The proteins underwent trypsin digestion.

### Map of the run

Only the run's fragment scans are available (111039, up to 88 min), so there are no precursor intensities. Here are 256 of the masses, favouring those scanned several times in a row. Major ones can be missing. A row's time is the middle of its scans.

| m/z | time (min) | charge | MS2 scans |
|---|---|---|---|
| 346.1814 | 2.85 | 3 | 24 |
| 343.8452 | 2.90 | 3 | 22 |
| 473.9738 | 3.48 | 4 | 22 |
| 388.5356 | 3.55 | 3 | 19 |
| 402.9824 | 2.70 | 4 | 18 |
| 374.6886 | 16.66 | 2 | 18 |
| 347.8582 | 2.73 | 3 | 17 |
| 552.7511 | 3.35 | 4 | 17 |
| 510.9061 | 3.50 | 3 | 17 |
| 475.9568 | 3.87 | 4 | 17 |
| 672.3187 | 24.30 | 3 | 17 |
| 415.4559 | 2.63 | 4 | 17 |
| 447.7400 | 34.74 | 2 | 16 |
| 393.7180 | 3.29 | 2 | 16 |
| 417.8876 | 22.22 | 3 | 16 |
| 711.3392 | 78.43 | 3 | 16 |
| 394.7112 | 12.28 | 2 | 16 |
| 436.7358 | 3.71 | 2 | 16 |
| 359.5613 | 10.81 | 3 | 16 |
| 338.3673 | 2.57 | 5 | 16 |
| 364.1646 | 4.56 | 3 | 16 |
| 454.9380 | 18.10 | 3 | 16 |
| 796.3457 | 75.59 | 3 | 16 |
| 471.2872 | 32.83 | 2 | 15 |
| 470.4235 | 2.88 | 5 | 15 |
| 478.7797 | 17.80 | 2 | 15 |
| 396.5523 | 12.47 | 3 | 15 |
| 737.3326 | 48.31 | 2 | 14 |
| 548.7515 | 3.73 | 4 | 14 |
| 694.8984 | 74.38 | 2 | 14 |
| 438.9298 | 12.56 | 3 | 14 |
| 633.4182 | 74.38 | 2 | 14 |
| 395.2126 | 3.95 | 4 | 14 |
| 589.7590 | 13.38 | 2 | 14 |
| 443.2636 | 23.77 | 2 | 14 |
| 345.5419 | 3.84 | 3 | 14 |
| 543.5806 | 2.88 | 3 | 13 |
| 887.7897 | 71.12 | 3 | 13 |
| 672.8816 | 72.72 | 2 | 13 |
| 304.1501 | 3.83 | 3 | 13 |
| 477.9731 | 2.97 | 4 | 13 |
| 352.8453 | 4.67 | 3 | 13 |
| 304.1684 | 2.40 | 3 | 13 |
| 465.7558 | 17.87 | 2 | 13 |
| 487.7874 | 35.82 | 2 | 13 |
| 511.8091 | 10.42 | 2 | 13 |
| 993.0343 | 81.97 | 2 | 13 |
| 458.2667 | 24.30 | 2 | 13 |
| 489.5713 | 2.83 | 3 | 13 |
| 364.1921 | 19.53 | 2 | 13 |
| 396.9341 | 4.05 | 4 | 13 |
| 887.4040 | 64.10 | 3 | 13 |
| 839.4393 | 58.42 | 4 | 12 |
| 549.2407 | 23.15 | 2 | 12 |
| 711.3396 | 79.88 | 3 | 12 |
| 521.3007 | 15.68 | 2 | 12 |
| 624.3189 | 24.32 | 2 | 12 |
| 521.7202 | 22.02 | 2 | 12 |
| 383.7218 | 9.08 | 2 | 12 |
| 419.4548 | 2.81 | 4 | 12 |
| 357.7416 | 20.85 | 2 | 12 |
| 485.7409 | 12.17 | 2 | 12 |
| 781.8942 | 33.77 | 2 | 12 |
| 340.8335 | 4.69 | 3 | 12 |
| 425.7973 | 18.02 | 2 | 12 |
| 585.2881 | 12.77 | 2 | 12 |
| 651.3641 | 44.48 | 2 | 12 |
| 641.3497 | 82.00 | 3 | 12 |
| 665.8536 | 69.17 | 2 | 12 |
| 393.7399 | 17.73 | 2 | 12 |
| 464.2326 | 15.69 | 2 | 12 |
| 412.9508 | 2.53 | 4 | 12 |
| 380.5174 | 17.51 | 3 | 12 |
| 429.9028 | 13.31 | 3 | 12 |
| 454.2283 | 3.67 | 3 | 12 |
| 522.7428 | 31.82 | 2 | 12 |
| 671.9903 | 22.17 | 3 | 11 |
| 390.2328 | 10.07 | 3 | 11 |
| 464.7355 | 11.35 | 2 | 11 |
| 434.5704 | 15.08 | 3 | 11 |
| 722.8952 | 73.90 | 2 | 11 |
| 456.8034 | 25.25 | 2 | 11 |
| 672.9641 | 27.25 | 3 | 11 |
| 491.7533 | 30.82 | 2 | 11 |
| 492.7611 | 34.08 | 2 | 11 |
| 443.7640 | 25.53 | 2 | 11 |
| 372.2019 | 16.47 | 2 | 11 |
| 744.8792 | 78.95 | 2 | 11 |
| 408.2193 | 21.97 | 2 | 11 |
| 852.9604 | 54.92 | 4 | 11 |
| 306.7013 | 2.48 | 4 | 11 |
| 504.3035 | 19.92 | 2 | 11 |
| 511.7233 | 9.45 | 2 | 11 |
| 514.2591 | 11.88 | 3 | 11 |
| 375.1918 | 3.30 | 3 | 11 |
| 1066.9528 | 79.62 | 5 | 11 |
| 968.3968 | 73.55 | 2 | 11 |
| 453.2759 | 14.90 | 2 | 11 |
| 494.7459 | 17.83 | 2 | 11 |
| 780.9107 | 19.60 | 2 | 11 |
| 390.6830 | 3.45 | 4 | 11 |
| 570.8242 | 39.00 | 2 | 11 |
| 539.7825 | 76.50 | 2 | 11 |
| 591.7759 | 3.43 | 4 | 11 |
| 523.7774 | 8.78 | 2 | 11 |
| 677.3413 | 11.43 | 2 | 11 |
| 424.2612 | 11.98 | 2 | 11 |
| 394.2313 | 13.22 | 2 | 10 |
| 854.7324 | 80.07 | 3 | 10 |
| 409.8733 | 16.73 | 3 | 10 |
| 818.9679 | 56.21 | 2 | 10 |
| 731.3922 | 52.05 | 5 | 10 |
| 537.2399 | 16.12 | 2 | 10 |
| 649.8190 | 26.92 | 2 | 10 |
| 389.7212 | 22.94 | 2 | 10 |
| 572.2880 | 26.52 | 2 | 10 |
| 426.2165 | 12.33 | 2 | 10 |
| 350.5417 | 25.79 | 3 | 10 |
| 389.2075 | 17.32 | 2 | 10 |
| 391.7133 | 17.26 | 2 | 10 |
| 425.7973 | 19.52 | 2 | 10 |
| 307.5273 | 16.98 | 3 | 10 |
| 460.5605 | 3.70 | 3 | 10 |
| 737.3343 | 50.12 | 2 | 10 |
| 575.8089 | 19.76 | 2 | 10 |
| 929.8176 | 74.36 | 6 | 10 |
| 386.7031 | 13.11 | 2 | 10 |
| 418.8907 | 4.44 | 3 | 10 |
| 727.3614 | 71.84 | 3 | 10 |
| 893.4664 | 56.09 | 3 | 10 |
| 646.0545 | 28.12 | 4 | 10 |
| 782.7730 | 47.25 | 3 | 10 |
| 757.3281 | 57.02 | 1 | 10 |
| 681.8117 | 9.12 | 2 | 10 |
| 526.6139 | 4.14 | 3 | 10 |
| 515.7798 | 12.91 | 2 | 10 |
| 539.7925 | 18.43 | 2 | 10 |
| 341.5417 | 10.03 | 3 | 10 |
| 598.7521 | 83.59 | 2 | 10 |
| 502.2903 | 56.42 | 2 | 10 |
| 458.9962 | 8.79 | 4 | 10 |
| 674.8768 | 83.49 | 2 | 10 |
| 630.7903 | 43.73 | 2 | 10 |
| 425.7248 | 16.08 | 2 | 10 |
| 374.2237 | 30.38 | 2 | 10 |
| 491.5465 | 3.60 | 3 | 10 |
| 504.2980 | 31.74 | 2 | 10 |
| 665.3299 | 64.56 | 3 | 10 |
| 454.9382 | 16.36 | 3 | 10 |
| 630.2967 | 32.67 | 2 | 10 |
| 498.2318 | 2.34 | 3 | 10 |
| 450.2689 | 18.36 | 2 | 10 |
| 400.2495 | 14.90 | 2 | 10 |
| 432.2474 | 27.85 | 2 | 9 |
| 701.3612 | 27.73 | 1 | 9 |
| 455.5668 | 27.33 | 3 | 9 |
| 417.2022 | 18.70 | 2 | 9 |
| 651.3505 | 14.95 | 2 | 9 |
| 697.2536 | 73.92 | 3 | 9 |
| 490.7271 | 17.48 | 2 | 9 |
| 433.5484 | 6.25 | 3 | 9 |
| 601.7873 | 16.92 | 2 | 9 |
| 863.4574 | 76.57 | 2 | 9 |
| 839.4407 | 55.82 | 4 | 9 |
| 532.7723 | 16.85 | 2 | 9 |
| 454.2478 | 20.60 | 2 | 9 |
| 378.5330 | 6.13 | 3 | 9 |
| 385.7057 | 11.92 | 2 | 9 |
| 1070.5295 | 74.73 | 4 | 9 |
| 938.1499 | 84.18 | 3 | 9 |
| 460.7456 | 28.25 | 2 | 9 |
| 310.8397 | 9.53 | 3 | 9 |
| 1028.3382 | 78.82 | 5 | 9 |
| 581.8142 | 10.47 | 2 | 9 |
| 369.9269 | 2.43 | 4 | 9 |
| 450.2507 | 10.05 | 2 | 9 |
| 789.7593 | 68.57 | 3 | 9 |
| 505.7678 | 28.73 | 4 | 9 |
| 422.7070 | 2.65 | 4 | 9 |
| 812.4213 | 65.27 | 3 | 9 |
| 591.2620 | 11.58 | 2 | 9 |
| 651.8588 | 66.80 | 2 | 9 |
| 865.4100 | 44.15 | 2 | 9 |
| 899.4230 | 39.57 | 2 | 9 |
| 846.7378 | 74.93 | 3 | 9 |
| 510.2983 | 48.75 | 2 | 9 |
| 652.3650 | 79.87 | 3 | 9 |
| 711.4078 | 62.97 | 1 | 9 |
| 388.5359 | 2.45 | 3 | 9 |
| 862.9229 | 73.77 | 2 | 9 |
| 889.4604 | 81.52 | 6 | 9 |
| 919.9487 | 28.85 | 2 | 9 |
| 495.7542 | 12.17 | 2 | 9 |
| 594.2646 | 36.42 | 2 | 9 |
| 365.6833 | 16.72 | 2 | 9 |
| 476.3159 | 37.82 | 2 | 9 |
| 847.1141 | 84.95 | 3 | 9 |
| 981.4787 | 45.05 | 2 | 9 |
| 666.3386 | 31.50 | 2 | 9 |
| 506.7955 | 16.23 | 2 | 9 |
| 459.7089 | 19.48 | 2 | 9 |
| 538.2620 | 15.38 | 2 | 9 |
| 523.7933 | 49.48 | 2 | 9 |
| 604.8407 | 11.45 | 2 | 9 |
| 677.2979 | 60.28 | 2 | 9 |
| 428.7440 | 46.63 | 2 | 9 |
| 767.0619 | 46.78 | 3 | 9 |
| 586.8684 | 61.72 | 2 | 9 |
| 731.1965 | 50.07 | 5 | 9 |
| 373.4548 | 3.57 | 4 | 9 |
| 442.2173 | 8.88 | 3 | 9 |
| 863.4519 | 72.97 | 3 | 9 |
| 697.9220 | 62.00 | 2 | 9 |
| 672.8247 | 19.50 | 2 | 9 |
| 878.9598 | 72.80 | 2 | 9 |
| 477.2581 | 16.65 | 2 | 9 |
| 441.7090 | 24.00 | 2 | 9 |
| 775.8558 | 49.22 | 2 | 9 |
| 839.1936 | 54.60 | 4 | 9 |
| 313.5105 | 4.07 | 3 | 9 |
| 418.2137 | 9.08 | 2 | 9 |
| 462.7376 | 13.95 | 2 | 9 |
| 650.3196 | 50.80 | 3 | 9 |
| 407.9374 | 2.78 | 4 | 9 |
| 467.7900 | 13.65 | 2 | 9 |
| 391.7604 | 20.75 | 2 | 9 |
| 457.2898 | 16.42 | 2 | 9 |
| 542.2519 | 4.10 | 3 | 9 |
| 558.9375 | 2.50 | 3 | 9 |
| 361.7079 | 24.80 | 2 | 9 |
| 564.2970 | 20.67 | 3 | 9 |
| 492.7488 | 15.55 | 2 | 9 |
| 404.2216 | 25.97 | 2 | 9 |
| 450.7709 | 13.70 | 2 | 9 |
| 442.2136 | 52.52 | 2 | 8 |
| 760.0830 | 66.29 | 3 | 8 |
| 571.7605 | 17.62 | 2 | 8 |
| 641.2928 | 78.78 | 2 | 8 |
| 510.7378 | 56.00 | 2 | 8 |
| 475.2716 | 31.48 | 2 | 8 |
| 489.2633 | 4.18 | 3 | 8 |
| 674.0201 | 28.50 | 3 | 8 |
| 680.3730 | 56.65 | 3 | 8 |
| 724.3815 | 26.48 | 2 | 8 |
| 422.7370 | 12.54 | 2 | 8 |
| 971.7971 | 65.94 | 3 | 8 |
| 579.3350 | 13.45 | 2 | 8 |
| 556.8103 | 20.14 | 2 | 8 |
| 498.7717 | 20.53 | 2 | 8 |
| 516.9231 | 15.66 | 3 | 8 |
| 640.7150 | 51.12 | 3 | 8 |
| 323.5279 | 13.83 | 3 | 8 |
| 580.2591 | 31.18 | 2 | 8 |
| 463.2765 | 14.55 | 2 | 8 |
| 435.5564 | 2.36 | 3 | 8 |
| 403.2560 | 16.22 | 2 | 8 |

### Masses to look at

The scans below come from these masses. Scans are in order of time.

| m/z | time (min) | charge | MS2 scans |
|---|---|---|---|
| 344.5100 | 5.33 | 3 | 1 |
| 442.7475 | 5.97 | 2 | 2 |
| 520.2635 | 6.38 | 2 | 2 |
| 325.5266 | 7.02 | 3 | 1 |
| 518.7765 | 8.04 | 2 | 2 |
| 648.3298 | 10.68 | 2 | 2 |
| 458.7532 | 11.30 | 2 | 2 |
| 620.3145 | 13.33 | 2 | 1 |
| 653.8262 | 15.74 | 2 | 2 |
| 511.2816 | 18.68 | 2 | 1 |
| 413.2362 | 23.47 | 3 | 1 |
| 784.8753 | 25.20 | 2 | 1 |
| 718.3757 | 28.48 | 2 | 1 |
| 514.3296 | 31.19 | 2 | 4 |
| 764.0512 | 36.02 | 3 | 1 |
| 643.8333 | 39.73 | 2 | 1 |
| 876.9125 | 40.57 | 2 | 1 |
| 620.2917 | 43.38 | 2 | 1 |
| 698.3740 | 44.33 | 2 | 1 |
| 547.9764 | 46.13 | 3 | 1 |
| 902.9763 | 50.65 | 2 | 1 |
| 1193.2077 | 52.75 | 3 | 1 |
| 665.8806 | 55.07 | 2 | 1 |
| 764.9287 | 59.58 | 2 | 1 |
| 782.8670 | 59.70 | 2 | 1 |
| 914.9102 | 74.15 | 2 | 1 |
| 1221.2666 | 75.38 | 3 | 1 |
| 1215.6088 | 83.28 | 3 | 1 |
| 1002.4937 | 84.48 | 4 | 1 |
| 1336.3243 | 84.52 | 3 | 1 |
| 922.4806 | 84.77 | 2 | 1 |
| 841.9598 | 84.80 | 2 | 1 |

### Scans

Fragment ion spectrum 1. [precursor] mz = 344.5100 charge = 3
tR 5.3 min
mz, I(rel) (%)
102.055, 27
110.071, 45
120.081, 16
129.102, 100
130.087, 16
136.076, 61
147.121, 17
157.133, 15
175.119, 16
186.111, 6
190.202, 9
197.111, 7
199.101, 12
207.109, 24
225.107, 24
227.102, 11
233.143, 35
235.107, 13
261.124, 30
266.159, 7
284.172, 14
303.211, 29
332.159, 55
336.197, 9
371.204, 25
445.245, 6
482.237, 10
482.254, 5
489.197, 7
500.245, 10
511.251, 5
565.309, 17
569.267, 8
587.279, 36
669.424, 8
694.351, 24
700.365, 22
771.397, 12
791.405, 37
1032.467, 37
Best match: PYALSESHK 0.99
Matched peaks: {"284.172": "y2", "371.204": "y3", "500.245": "y4", "587.279": "y5", "700.365": "y6", "771.397": "y7", "261.124": "b2", "332.159": "b3", "445.245": "b4", "129.102": "y1-H2O", "130.087": "y1-NH3", "266.159": "y2-H2O", "482.237": "y4-H2O", "569.267": "y5-H2O", "235.107": "int. YA", "102.055": "E immonium", "110.071": "H immonium", "136.076": "Y immonium"}

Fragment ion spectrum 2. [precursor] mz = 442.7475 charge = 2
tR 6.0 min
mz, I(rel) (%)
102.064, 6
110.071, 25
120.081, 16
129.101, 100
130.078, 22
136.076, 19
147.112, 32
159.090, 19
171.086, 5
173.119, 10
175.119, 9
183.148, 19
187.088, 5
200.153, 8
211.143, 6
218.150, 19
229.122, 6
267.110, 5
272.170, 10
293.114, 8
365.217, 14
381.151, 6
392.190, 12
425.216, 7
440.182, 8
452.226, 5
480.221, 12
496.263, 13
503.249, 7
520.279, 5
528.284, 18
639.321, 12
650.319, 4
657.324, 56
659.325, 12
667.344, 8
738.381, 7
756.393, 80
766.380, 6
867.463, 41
Best match: KVEYFAK 0.99
Matched peaks: {"147.112": "y1", "218.150": "y2", "365.217": "y3", "528.284": "y4", "657.324": "y5", "756.393": "y6", "520.279": "b4", "667.344": "b5", "738.381": "b6", "129.101": "y1-H2O", "639.321": "y5-H2O", "211.143": "b2-NH3", "503.249": "b4-NH3", "650.319": "b5-NH3", "293.114": "int. EY", "440.182": "int. EYF", "120.081": "F immonium", "136.076": "Y immonium"}

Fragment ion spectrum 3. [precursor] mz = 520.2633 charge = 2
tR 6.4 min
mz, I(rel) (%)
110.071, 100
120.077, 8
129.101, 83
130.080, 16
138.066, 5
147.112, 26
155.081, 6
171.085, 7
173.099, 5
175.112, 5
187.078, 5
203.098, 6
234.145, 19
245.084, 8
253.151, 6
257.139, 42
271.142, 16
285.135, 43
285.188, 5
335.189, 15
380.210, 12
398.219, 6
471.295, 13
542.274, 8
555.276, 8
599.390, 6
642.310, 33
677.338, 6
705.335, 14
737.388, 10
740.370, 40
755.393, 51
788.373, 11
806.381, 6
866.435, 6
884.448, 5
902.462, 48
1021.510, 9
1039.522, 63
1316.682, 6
Best match: HFISGYTSK 0.99
Matched peaks: {"147.112": "y1", "234.145": "y2", "335.189": "y3", "555.276": "y5", "642.310": "y6", "755.393": "y7", "902.462": "y8", "285.135": "b2", "398.219": "b3", "542.274": "b5", "705.335": "b6", "806.381": "b7", "129.101": "y1-H2O", "737.388": "y7-H2O", "884.448": "y8-H2O", "380.210": "b3-H2O", "788.373": "b7-H2O", "257.139": "a2", "677.338": "a6", "1039.522": "parent", "110.071": "H immonium"}

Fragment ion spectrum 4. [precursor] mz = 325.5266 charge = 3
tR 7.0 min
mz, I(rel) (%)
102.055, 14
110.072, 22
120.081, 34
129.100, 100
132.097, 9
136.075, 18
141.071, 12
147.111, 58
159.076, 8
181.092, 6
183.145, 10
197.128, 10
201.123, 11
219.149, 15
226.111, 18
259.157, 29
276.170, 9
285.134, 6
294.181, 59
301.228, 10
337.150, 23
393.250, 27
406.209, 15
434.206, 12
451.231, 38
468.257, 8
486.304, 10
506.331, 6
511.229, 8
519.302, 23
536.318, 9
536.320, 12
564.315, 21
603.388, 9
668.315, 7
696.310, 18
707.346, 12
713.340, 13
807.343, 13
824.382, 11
Best match: ENKPIVFK 0.99
Matched peaks: {"147.111": "y1", "294.181": "y2", "393.250": "y3", "197.128": "y3²⁺", "506.331": "y4", "603.388": "y5", "276.170": "y2-H2O", "451.231": "b4-H2O", "564.315": "b5-H2O", "102.055": "a1", "120.081": "F immonium"}

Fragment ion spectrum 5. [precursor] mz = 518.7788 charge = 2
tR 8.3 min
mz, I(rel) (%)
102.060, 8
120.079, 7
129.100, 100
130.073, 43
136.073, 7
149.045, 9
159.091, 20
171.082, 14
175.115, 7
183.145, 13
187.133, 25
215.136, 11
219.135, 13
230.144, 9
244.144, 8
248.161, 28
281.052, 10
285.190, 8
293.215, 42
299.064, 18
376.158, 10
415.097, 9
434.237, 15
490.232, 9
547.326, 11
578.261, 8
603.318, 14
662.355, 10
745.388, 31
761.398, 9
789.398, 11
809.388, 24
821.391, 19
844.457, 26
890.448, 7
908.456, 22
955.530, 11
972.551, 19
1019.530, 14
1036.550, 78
Best match: KVM(+15.99)DIWTK 0.99
Matched peaks: {"248.161": "y2", "434.237": "y3", "547.326": "y4", "662.355": "y5", "809.388": "y6", "908.456": "y7", "490.232": "b4", "603.318": "b5", "789.398": "b6", "890.448": "b7", "745.388": "y6-CH4SO", "844.457": "y7-CH4SO", "761.398": "a6", "1036.550": "parent", "159.091": "W immonium"}

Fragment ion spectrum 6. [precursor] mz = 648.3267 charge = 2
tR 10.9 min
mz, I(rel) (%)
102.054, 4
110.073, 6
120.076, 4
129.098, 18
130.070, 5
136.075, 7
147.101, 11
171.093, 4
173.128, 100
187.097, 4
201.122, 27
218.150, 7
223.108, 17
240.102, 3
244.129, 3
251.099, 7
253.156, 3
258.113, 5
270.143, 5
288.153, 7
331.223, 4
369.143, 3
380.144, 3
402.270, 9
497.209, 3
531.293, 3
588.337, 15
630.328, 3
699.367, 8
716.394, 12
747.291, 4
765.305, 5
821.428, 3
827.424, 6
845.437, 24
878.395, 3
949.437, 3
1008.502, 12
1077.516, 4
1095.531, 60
Best match: TVSYEQGEALAK 0.99
Matched peaks: {"218.150": "y2", "402.270": "y4", "588.337": "y6", "716.394": "y7", "845.437": "y8", "1008.502": "y9", "1095.531": "y10", "201.122": "b2", "288.153": "b3", "699.367": "y7-NH3", "827.424": "y8-H2O", "1077.516": "y10-H2O", "270.143": "b3-H2O", "173.128": "a2", "380.144": "int. SYE", "102.054": "E immonium", "136.075": "Y immonium"}

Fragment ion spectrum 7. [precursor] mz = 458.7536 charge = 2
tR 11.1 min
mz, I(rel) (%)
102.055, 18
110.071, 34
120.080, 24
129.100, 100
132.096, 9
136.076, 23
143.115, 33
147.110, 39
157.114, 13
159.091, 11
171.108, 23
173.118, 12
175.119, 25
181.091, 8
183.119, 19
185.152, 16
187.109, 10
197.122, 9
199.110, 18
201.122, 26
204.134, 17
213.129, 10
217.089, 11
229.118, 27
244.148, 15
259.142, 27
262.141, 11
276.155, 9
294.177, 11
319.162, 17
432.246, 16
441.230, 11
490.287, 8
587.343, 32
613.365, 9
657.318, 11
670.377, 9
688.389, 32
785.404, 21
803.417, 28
Best match: LDTPTIEK 0.99
Matched peaks: {"147.110": "y1", "276.155": "y2", "490.287": "y4", "587.343": "y5", "294.177": "y5²⁺", "688.389": "y6", "803.417": "y7", "229.118": "b2", "670.377": "y6-H2O", "785.404": "y7-H2O", "201.122": "a2", "102.055": "E immonium"}

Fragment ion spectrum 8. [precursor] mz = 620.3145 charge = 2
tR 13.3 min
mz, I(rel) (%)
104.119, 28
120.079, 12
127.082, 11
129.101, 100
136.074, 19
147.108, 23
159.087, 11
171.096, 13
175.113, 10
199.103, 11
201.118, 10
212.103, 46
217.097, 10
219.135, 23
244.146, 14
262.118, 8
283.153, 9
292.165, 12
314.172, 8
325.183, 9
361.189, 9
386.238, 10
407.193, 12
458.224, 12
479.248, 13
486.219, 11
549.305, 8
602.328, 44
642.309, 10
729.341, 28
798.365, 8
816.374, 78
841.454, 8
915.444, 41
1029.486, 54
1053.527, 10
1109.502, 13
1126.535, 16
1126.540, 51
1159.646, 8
Best match: IPNVSSYTGSSK 0.99
Matched peaks: {"479.248": "y5", "642.309": "y6", "729.341": "y7", "816.374": "y8", "915.444": "y9", "458.224": "y9²⁺", "1029.486": "y10", "1126.535": "y11", "325.183": "b3", "129.101": "y1-H2O", "798.365": "y8-H2O", "1109.502": "y11-NH3", "136.074": "Y immonium"}

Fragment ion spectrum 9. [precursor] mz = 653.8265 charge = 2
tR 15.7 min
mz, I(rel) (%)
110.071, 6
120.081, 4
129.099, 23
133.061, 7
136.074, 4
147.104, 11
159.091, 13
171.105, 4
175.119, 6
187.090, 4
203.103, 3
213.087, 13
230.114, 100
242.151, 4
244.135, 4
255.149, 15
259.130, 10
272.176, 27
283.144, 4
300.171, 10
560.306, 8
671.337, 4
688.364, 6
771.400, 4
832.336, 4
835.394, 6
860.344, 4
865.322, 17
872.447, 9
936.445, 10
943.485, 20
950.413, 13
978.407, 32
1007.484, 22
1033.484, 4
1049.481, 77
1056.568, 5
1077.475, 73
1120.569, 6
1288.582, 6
Best match: WLATM(+15.99)QGADAVK 0.99
Matched peaks: {"560.306": "y6", "688.364": "y7", "835.394": "y8", "936.445": "y9", "1007.484": "y10", "1120.569": "y11", "300.171": "b2", "671.337": "y7-NH3", "771.400": "y8-CH4SO", "872.447": "y9-CH4SO", "943.485": "y10-CH4SO", "1056.568": "y11-CH4SO", "272.176": "a2", "159.091": "W immonium"}

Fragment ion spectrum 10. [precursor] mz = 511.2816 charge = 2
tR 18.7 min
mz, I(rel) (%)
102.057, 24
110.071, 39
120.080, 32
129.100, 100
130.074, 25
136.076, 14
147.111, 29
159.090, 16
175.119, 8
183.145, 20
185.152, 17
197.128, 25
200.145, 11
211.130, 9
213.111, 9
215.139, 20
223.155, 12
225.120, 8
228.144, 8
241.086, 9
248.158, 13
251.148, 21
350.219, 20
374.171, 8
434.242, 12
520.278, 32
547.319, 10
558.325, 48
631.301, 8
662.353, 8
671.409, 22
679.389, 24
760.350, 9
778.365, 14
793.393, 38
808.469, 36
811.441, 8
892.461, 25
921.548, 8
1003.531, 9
Best match: KVMDIWTK at M+1 0.99
Matched peaks: {"147.111": "y1", "248.158": "y2", "434.242": "y3", "547.319": "y4", "662.353": "y5", "793.393": "y6", "892.461": "y7", "159.090": "W immonium"}

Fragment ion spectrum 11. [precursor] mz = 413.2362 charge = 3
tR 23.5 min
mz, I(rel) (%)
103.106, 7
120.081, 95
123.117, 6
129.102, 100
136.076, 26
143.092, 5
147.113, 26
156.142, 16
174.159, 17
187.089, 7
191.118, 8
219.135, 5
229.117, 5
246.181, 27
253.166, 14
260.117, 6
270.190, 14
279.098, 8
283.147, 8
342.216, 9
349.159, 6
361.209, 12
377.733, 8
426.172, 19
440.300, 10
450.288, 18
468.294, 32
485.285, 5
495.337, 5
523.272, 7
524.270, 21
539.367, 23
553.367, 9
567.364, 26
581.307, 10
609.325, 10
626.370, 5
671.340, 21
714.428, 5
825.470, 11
Best match: IRPTVFYDVK 0.99
Matched peaks: {"147.113": "y1", "246.181": "y2", "361.209": "y3", "524.270": "y4", "671.340": "y5", "270.190": "b2", "468.294": "b4", "567.364": "b5", "714.428": "b6", "129.102": "y1-H2O", "253.166": "b2-NH3", "450.288": "b4-H2O", "440.300": "a4", "539.367": "a5", "279.098": "int. YD", "120.081": "F immonium", "136.076": "Y immonium"}

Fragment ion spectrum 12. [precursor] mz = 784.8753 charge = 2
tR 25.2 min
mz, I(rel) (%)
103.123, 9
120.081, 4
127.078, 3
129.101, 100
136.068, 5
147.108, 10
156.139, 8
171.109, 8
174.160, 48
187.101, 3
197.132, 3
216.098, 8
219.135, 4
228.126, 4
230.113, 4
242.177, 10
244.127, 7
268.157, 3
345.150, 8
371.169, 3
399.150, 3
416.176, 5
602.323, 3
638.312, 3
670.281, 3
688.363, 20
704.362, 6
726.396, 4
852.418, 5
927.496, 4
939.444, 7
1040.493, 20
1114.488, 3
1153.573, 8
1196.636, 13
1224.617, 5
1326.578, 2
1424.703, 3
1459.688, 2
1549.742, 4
Best match: TNEAITSSNEFLDK 0.90
Matched peaks: {"852.418": "y7", "939.444": "y8", "1040.493": "y9", "1153.573": "y10", "1224.617": "y11", "216.098": "b2", "416.176": "b4", "129.101": "y1-H2O", "244.127": "y2-H2O", "399.150": "b4-NH3", "120.081": "F immonium"}

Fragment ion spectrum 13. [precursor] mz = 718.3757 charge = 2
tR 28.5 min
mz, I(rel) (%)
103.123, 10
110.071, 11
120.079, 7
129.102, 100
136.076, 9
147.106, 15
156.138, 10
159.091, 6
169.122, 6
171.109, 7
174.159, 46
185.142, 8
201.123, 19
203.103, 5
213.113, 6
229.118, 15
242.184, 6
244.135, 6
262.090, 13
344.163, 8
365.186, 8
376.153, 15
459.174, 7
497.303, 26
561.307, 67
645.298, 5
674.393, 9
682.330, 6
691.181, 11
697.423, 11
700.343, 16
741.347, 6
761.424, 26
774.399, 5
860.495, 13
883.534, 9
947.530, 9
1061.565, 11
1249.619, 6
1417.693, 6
Best match: EIMNSVSIPVM(+15.99)AK at M+1 0.90
Matched peaks: {"365.186": "y3", "561.307": "y5", "674.393": "y6", "761.424": "y7", "860.495": "y8", "947.530": "y9", "1061.565": "y10", "129.102": "y1-H2O", "201.123": "y2-NH3", "697.423": "y7-CH4SO", "344.163": "int. PVM(+15.99)"}

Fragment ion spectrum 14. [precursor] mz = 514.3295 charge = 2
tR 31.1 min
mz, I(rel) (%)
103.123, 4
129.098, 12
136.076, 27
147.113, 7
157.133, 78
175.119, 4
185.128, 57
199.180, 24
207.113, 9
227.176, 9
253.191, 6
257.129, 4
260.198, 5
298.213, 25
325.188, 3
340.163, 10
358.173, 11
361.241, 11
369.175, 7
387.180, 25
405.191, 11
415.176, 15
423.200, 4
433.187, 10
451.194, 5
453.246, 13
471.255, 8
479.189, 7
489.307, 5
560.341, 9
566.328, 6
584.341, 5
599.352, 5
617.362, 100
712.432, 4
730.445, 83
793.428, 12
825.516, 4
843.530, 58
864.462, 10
Best match: AIILGAQTIK 0.99
Matched peaks: {"147.113": "y1", "260.198": "y2", "361.241": "y3", "489.307": "y4", "560.341": "y5", "617.362": "y6", "730.445": "y7", "843.530": "y8", "185.128": "b2", "298.213": "b3", "599.352": "y6-H2O", "712.432": "y7-H2O", "825.516": "y8-H2O", "157.133": "a2", "199.180": "int. II-CO", "227.176": "int. II", "358.173": "int. GAQT"}

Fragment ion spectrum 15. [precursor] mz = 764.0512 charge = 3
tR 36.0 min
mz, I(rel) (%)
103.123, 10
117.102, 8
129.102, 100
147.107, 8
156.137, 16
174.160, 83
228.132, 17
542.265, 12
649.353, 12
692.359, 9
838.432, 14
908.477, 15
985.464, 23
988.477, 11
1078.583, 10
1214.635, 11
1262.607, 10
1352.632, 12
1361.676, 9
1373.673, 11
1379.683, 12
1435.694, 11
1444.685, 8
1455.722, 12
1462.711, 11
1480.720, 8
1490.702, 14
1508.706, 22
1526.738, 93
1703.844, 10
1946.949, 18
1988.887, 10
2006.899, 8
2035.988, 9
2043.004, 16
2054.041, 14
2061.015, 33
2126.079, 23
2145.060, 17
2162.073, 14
Best match: VQLN(+0.98)EYTHSHGIGFISVETR at M+2 0.45; else VQLNEYTHSHGIGFISVETR at M+3 0.10
The extra dalton could be deamidation or an isotope peak.
Matched peaks (best match): {"908.477": "y8", "1078.583": "y10", "1703.844": "y15", "2061.015": "y18", "228.132": "b2", "2043.004": "y18-H2O"}

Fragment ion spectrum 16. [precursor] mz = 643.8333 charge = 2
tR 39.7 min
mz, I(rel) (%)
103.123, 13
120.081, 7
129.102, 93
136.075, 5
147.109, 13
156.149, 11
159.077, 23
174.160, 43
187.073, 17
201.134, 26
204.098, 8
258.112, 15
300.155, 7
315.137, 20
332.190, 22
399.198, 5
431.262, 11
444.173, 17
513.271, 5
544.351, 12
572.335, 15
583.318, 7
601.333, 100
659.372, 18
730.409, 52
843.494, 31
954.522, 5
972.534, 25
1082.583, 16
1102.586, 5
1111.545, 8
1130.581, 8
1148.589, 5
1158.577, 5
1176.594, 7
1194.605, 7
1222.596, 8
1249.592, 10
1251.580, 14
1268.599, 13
Best match: DAQEIADLVNAK 0.99
Matched peaks: {"332.190": "y3", "431.262": "y4", "544.351": "y5", "659.372": "y6", "730.409": "y7", "843.494": "y8", "972.534": "y9", "187.073": "b2", "444.173": "b4", "129.102": "y1-H2O", "954.522": "y9-H2O", "1082.583": "y10-H2O", "159.077": "a2", "300.155": "int. IAD"}

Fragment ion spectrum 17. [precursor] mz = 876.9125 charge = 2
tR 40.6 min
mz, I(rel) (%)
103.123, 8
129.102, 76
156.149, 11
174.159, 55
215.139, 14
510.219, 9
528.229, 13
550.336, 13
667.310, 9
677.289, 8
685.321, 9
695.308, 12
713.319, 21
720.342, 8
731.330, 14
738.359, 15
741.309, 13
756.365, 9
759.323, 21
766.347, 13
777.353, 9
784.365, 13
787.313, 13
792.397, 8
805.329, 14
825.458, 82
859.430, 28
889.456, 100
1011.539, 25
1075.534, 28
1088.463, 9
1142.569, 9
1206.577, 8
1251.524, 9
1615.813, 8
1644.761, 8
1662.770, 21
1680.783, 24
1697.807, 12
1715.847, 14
Best match: EISDTMWPGQAM(+15.99)TLR at M+1 0.75; else EISDTMWP(+15.99)GQAMTLR at M+1 0.15
The fragments leave the site open.
Matched peaks (best match): {"792.397": "y7", "889.456": "y8", "1075.534": "y9", "1206.577": "y10", "825.458": "y8-CH4SO", "1011.539": "y9-CH4SO", "528.229": "b5-H2O", "215.139": "a2"}

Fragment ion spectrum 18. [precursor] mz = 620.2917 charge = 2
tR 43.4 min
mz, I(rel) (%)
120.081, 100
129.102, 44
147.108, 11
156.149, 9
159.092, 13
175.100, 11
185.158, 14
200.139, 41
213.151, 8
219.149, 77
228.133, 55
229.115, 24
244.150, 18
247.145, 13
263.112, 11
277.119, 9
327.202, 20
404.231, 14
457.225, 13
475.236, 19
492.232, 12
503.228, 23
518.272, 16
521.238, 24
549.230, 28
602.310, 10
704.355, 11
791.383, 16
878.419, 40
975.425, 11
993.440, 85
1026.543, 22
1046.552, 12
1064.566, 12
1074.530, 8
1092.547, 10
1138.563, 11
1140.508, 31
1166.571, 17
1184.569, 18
Best match: VFDSSWNWAK 0.99
Matched peaks: {"404.231": "y3", "518.272": "y4", "704.355": "y5", "791.383": "y6", "878.419": "y7", "993.440": "y8", "1140.508": "y9", "247.145": "b2", "129.102": "y1-H2O", "200.139": "y2-H2O", "975.425": "y8-H2O", "219.149": "a2", "120.081": "F immonium", "159.092": "W immonium"}

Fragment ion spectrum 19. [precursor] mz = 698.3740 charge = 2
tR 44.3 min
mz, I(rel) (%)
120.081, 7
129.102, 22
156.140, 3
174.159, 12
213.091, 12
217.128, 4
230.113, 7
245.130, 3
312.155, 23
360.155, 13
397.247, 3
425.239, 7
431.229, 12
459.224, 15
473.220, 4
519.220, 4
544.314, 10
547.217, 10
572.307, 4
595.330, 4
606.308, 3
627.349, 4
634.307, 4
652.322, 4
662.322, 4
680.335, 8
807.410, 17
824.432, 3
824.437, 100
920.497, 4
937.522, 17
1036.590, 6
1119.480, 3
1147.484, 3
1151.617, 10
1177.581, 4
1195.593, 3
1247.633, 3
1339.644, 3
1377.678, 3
Best match: FPDVIPLNNRPN 0.90
Matched peaks: {"230.113": "y2", "824.437": "y7", "937.522": "y8", "1036.590": "y9", "1151.617": "y10", "245.130": "b2", "360.155": "b3", "459.224": "b4", "572.307": "b5", "807.410": "y7-NH3", "920.497": "y8-NH3", "431.229": "a4", "544.314": "a5", "312.155": "int. PDV", "425.239": "int. PDVI", "595.330": "int. PLNNR", "120.081": "F immonium"}

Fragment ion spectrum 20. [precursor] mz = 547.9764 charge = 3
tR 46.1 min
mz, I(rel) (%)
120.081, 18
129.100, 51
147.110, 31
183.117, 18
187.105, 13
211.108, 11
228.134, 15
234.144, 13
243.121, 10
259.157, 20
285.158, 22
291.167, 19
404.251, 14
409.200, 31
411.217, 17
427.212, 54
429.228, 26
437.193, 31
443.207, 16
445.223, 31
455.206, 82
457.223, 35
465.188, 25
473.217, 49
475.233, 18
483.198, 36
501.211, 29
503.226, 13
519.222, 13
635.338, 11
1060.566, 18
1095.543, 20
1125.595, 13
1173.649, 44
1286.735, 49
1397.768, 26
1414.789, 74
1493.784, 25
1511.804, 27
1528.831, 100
Best match: LNQLLRIEEELGSK 0.99
Matched peaks: {"234.144": "y2", "291.167": "y3", "404.251": "y4", "1060.566": "y9", "1173.649": "y10", "1286.735": "y11", "1414.789": "y12", "1528.831": "y13", "228.134": "b2", "1397.768": "y12-NH3", "1511.804": "y13-NH3", "211.108": "b2-NH3"}

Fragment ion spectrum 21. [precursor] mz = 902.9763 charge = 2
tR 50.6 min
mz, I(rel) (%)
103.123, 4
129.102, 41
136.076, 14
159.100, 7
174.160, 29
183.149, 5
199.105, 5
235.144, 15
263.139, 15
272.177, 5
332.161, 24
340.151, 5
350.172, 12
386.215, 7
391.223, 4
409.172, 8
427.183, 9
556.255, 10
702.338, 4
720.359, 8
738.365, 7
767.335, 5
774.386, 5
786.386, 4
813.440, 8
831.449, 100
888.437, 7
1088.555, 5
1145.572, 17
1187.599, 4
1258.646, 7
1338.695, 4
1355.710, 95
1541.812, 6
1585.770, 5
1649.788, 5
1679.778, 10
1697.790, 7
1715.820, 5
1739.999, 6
Best match: YVSVPLGSINSMGLPNR at M+1 0.99
Matched peaks: {"386.215": "y3", "774.386": "y7", "888.437": "y8", "1088.555": "y10", "1145.572": "y11", "1355.710": "y13", "1541.812": "y15", "263.139": "b2", "350.172": "b3", "1338.695": "y13-NH3", "332.161": "b3-H2O", "235.144": "a2", "136.076": "Y immonium"}

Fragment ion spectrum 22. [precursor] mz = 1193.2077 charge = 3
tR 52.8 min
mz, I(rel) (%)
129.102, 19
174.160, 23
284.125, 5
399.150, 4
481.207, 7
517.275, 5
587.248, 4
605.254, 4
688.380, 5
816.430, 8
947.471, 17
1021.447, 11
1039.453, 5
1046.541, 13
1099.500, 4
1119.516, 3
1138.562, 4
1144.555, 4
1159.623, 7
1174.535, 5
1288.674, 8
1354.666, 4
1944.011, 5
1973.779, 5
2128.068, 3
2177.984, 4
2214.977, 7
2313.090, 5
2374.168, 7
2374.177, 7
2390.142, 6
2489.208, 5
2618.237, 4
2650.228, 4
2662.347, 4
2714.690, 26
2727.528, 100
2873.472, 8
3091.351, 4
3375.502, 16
Best match: EAPADDDDEEVDESDLKADDIEIVMQQANVTR at M+2 0.90
Matched peaks: {"688.380": "y6", "816.430": "y7", "947.471": "y8", "1046.541": "y9", "1159.623": "y10", "1288.674": "y11", "1944.011": "y17", "2390.142": "y21", "2489.208": "y22", "2618.237": "y23", "3375.502": "y30", "2128.068": "y19-H2O", "284.125": "int. PAD", "399.150": "int. PADD"}

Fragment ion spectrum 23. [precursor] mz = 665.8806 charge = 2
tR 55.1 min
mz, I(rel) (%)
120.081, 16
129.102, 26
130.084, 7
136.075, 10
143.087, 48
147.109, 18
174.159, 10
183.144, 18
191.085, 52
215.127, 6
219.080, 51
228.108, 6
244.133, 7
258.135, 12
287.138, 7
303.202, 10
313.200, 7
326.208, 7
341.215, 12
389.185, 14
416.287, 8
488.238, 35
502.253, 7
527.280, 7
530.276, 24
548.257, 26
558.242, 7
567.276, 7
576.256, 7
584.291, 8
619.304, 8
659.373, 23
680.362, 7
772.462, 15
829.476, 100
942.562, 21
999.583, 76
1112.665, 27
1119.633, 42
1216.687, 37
Best match: SMLGLGLENIGVK 0.90
Matched peaks: {"303.202": "y3", "416.287": "y4", "659.373": "y6", "772.462": "y7", "829.476": "y8", "942.562": "y9", "999.583": "y10", "1112.665": "y11", "219.080": "b2", "389.185": "b4", "129.102": "y1-H2O", "130.084": "y1-NH3", "191.085": "a2"}

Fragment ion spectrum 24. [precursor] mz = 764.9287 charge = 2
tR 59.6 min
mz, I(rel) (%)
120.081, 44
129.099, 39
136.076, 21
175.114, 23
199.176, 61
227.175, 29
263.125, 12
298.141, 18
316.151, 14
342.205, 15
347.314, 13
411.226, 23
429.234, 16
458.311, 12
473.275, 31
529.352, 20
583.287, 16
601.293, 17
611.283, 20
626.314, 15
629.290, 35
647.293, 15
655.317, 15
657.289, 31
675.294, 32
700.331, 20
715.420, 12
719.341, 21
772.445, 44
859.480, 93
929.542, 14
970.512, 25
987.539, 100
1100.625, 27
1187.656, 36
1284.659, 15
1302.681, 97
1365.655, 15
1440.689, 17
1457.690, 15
Best match: IIDSLQSGWAGILR 0.99
Matched peaks: {"458.311": "y4", "529.352": "y5", "715.420": "y6", "772.445": "y7", "859.480": "y8", "987.539": "y9", "1100.625": "y10", "1187.656": "y11", "1302.681": "y12", "227.175": "b2", "342.205": "b3", "429.234": "b4", "970.512": "y9-NH3", "1284.659": "y12-H2O", "411.226": "b4-H2O", "298.141": "int. IDS-H2O", "316.151": "int. IDS"}

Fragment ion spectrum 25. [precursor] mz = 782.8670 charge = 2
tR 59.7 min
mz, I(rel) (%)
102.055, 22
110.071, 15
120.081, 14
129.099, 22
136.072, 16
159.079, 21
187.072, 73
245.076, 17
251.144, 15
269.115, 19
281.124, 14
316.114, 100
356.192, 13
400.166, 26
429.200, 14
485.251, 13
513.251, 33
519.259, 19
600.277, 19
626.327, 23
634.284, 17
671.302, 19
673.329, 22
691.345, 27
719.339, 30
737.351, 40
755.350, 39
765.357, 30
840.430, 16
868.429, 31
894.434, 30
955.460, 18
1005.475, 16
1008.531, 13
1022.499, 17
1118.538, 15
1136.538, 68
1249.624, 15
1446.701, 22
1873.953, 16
Best match: ADEINQIFDHISY 0.99
Matched peaks: {"269.115": "y2", "519.259": "y4", "634.284": "y5", "894.434": "y7", "1022.499": "y8", "1136.538": "y9", "1249.624": "y10", "187.072": "b2", "316.114": "b3", "429.200": "b4", "671.302": "b6", "1005.475": "y8-NH3", "1118.538": "y9-H2O", "159.079": "a2", "245.076": "int. DE", "356.192": "int. INQ", "400.166": "int. FDH", "513.251": "int. IFDH", "102.055": "E immonium", "110.071": "H immonium", "120.081": "F immonium"}

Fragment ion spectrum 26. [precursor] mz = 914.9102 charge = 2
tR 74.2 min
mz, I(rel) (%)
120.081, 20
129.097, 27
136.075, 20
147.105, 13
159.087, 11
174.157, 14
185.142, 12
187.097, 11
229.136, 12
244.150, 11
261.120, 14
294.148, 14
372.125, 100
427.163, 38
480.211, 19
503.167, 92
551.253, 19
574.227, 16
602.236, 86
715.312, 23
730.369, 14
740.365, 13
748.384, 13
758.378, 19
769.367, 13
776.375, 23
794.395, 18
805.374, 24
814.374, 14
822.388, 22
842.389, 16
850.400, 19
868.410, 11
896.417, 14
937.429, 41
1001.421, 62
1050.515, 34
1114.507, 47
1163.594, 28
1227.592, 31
Best match: (-17.03)-QMEMVILGTEYAGEM(+15.99)K 0.99
Matched peaks: {"294.148": "y2", "480.211": "y4", "551.253": "y5", "1001.421": "y9", "1114.507": "y10", "1227.592": "y11", "372.125": "b3", "503.167": "b4", "602.236": "b5", "715.312": "b6", "937.429": "y9-CH4SO", "1050.515": "y10-CH4SO", "1163.594": "y11-CH4SO", "850.400": "y15-H2O²⁺", "868.410": "b8-NH3", "136.075": "Y immonium"}

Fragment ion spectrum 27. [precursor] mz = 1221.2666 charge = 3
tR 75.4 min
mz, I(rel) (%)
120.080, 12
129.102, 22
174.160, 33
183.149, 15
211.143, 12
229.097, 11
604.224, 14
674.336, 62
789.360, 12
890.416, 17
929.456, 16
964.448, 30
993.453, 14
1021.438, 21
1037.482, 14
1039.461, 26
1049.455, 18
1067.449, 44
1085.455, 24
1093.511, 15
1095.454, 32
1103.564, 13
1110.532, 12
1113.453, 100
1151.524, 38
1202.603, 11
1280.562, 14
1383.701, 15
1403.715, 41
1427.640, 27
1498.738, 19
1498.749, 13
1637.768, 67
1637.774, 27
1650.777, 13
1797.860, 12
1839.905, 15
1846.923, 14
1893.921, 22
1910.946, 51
Best match: IFSSM(+15.99)PHLINNIDINNALPIFEGGFTDPSDEVK at M+1 0.75; else IFSSMP(+15.99)HLINNIDINNALPIFEGGFTDPSDEVK at M+1 0.15
The fragments leave the site open.
Matched peaks (best match): {"674.336": "y6", "789.360": "y7", "890.416": "y8", "1037.482": "y9", "1151.524": "y11", "1280.562": "y12", "1427.640": "y13", "1637.768": "y15", "929.456": "b8", "1383.701": "b12", "1498.738": "b13", "1839.905": "b16", "1910.946": "b17", "129.102": "y1-H2O", "1893.921": "b17-NH3", "183.149": "int. LP-CO", "211.143": "int. LP", "120.080": "F immonium"}

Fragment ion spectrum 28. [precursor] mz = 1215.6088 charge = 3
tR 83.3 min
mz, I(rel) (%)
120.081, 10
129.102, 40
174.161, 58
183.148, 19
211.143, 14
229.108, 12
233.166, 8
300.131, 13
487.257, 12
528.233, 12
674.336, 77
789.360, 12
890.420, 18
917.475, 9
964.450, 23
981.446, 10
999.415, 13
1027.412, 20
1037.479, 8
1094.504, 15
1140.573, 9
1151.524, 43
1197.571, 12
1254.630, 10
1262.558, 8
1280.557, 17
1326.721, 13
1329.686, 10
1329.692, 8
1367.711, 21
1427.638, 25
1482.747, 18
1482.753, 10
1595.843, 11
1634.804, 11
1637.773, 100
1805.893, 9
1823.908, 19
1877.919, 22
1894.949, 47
Best match: IFSSMPHLINNIDINNALPIFEGGFTDPSDEVK 0.99
Matched peaks: {"674.336": "y6", "789.360": "y7", "890.420": "y8", "1037.479": "y9", "1094.504": "y10", "1151.524": "y11", "1280.557": "y12", "1427.638": "y13", "1637.773": "y15", "1140.573": "b10", "1254.630": "b11", "1367.711": "b12", "1482.747": "b13", "1595.843": "b14", "1823.908": "b16", "1894.949": "b17", "129.102": "y1-H2O", "1262.558": "y12-H2O", "1805.893": "b16-H2O", "1877.919": "b17-NH3", "233.166": "a2", "183.148": "int. LP-CO", "211.143": "int. LP", "300.131": "int. NNA", "487.257": "int. PIFE", "528.233": "int. PSDEV", "120.081": "F immonium"}

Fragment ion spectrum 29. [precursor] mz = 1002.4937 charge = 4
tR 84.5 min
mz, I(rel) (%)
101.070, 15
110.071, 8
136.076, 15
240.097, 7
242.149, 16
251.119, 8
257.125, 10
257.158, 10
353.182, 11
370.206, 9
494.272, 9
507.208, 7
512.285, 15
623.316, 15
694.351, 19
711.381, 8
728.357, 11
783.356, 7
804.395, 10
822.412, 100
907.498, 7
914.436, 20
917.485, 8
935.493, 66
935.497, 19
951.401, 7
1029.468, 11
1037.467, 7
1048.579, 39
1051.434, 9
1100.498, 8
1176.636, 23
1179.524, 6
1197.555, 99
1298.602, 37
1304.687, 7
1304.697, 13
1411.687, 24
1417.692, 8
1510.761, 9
Best match: IGHSVEAQILQQLEVDYIDESEVLTPADWSEHIDK 0.99
Matched peaks: {"512.285": "y4", "728.357": "y6", "914.436": "y7", "1029.468": "y8", "1100.498": "y9", "1197.555": "y10", "1298.602": "y11", "1411.687": "y12", "1510.761": "y13", "494.272": "b5", "623.316": "b6", "694.351": "b7", "822.412": "b8", "935.493": "b9", "1048.579": "b10", "1176.636": "b11", "1304.697": "b12", "804.395": "b8-H2O", "917.485": "b9-H2O", "907.498": "a9", "242.149": "int. QI", "257.125": "int. QQ", "370.206": "int. LQQ", "507.208": "int. EVDY", "101.070": "Q immonium", "110.071": "H immonium", "136.076": "Y immonium"}

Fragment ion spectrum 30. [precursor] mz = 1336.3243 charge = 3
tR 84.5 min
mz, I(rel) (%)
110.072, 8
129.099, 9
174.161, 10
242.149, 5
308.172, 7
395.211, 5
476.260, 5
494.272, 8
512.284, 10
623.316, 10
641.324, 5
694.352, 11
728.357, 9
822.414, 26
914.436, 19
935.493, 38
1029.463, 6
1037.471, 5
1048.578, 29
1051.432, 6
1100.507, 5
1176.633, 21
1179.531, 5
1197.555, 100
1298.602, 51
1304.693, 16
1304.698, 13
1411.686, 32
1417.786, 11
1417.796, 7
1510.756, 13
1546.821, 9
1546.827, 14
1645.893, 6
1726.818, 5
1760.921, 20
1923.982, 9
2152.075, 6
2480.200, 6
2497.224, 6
The same neutral mass as scan 29, in a different charge state and at about the same time. Recurring here: that scan's y6, y7, y8, y9, y10, y11, y12 and y13.
Best match: IGHSVEAQILQQLEVDYIDESEVLTPADWSEHIDK 0.99
Matched peaks: {"512.284": "y4", "641.324": "y5", "728.357": "y6", "914.436": "y7", "1029.463": "y8", "1100.507": "y9", "1197.555": "y10", "1298.602": "y11", "1411.686": "y12", "1510.756": "y13", "1726.818": "y15", "308.172": "b3", "494.272": "b5", "623.316": "b6", "694.352": "b7", "822.414": "b8", "935.493": "b9", "1048.578": "b10", "1176.633": "b11", "1304.698": "b12", "1417.786": "b13", "1546.821": "b14", "1645.893": "b15", "1760.921": "b16", "1923.982": "b17", "2152.075": "b19", "2497.224": "b22", "476.260": "b5-H2O", "2480.200": "b22-NH3", "242.149": "int. QI", "110.072": "H immonium"}

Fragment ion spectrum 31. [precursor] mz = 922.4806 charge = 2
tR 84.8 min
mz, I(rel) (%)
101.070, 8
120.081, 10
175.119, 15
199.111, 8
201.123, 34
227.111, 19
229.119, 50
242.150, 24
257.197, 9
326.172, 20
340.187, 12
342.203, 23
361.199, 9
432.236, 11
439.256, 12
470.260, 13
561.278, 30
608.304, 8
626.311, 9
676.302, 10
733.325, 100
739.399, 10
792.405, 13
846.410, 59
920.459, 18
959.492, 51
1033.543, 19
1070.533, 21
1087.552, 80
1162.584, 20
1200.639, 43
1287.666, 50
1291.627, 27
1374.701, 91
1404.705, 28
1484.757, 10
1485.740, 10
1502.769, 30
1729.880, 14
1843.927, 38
Best match: DLLQSSIQLIGDEAWR 0.99
Matched peaks: {"175.119": "y1", "361.199": "y2", "432.236": "y3", "561.278": "y4", "676.302": "y5", "733.325": "y6", "846.410": "y7", "959.492": "y8", "1087.552": "y9", "1200.639": "y10", "1287.666": "y11", "1374.701": "y12", "1502.769": "y13", "229.119": "b2", "342.203": "b3", "470.260": "b4", "1070.533": "y9-NH3", "1484.757": "y13-H2O", "1485.740": "y13-NH3", "626.311": "b6-H2O", "739.399": "b7-H2O", "201.123": "a2", "242.150": "int. LQ", "101.070": "Q immonium"}
Apparently also in the isolation window: IPEVLEELQQDLFNR/2 at m/z 921.98, with b3 340.187, b4 439.256, y6 792.405, y7 920.459, y8 1033.543, y9 1162.584, y10 1291.627, y11 1404.705, y14 1729.880

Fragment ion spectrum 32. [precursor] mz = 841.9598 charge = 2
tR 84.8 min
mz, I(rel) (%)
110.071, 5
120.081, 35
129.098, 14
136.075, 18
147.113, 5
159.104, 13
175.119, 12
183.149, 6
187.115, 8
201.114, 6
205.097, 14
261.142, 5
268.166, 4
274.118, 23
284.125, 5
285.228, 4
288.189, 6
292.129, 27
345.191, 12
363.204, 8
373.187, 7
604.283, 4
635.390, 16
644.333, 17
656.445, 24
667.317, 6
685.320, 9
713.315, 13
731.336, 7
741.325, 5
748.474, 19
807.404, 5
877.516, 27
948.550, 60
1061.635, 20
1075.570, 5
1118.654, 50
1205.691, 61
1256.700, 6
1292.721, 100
Best match: FGSVSSGLAELSLFLR 0.99
Matched peaks: {"175.119": "y1", "635.390": "y5", "748.474": "y6", "877.516": "y7", "948.550": "y8", "1061.635": "y9", "1118.654": "y10", "1205.691": "y11", "1292.721": "y12", "205.097": "b2", "292.129": "b3", "274.118": "b3-H2O", "373.187": "b4-H2O", "120.081": "F immonium"}

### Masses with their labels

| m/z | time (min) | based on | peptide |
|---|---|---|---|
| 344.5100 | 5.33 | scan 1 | PYALSESHK |
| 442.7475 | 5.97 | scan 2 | KVEYFAK |
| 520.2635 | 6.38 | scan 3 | HFISGYTSK |
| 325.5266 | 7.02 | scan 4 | ENKPIVFK |
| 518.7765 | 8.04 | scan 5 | KVM(+15.99)DIWTK |
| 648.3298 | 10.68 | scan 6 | TVSYEQGEALAK |
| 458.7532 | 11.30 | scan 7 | LDTPTIEK |
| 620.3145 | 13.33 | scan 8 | IPNVSSYTGSSK |
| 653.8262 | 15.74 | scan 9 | WLATM(+15.99)QGADAVK |
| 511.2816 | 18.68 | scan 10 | KVMDIWTK at M+1 |
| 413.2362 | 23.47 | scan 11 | IRPTVFYDVK |
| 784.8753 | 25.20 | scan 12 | TNEAITSSNEFLDK |
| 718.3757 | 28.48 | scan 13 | EIMNSVSIPVM(+15.99)AK at M+1 |
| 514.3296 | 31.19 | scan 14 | AIILGAQTIK |
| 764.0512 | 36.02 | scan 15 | VQLN(+0.98)EYTHSHGIGFISVETR at M+2 (only a guess) |
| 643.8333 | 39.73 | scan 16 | DAQEIADLVNAK |
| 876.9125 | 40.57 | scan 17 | EISDTMWPGQAM(+15.99)TLR at M+1 (site uncertain) |
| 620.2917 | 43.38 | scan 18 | VFDSSWNWAK |
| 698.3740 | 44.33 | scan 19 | FPDVIPLNNRPN |
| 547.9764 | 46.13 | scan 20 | LNQLLRIEEELGSK |
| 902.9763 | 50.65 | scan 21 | YVSVPLGSINSMGLPNR at M+1 |
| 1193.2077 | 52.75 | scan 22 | EAPADDDDEEVDESDLKADDIEIVMQQANVTR at M+2 |
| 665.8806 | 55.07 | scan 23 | SMLGLGLENIGVK |
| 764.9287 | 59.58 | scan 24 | IIDSLQSGWAGILR |
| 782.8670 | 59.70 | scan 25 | ADEINQIFDHISY |
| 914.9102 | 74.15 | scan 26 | (-17.03)-QMEMVILGTEYAGEM(+15.99)K |
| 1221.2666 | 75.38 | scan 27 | IFSSM(+15.99)PHLINNIDINNALPIFEGGFTDPSDEVK at M+1 (site uncertain) |
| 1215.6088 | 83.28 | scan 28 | IFSSMPHLINNIDINNALPIFEGGFTDPSDEVK |
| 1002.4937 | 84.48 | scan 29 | IGHSVEAQILQQLEVDYIDESEVLTPADWSEHIDK |
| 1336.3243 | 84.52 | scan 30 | IGHSVEAQILQQLEVDYIDESEVLTPADWSEHIDK |
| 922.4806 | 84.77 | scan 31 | DLLQSSIQLIGDEAWR |
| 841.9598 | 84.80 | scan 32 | FGSVSSGLAELSLFLR |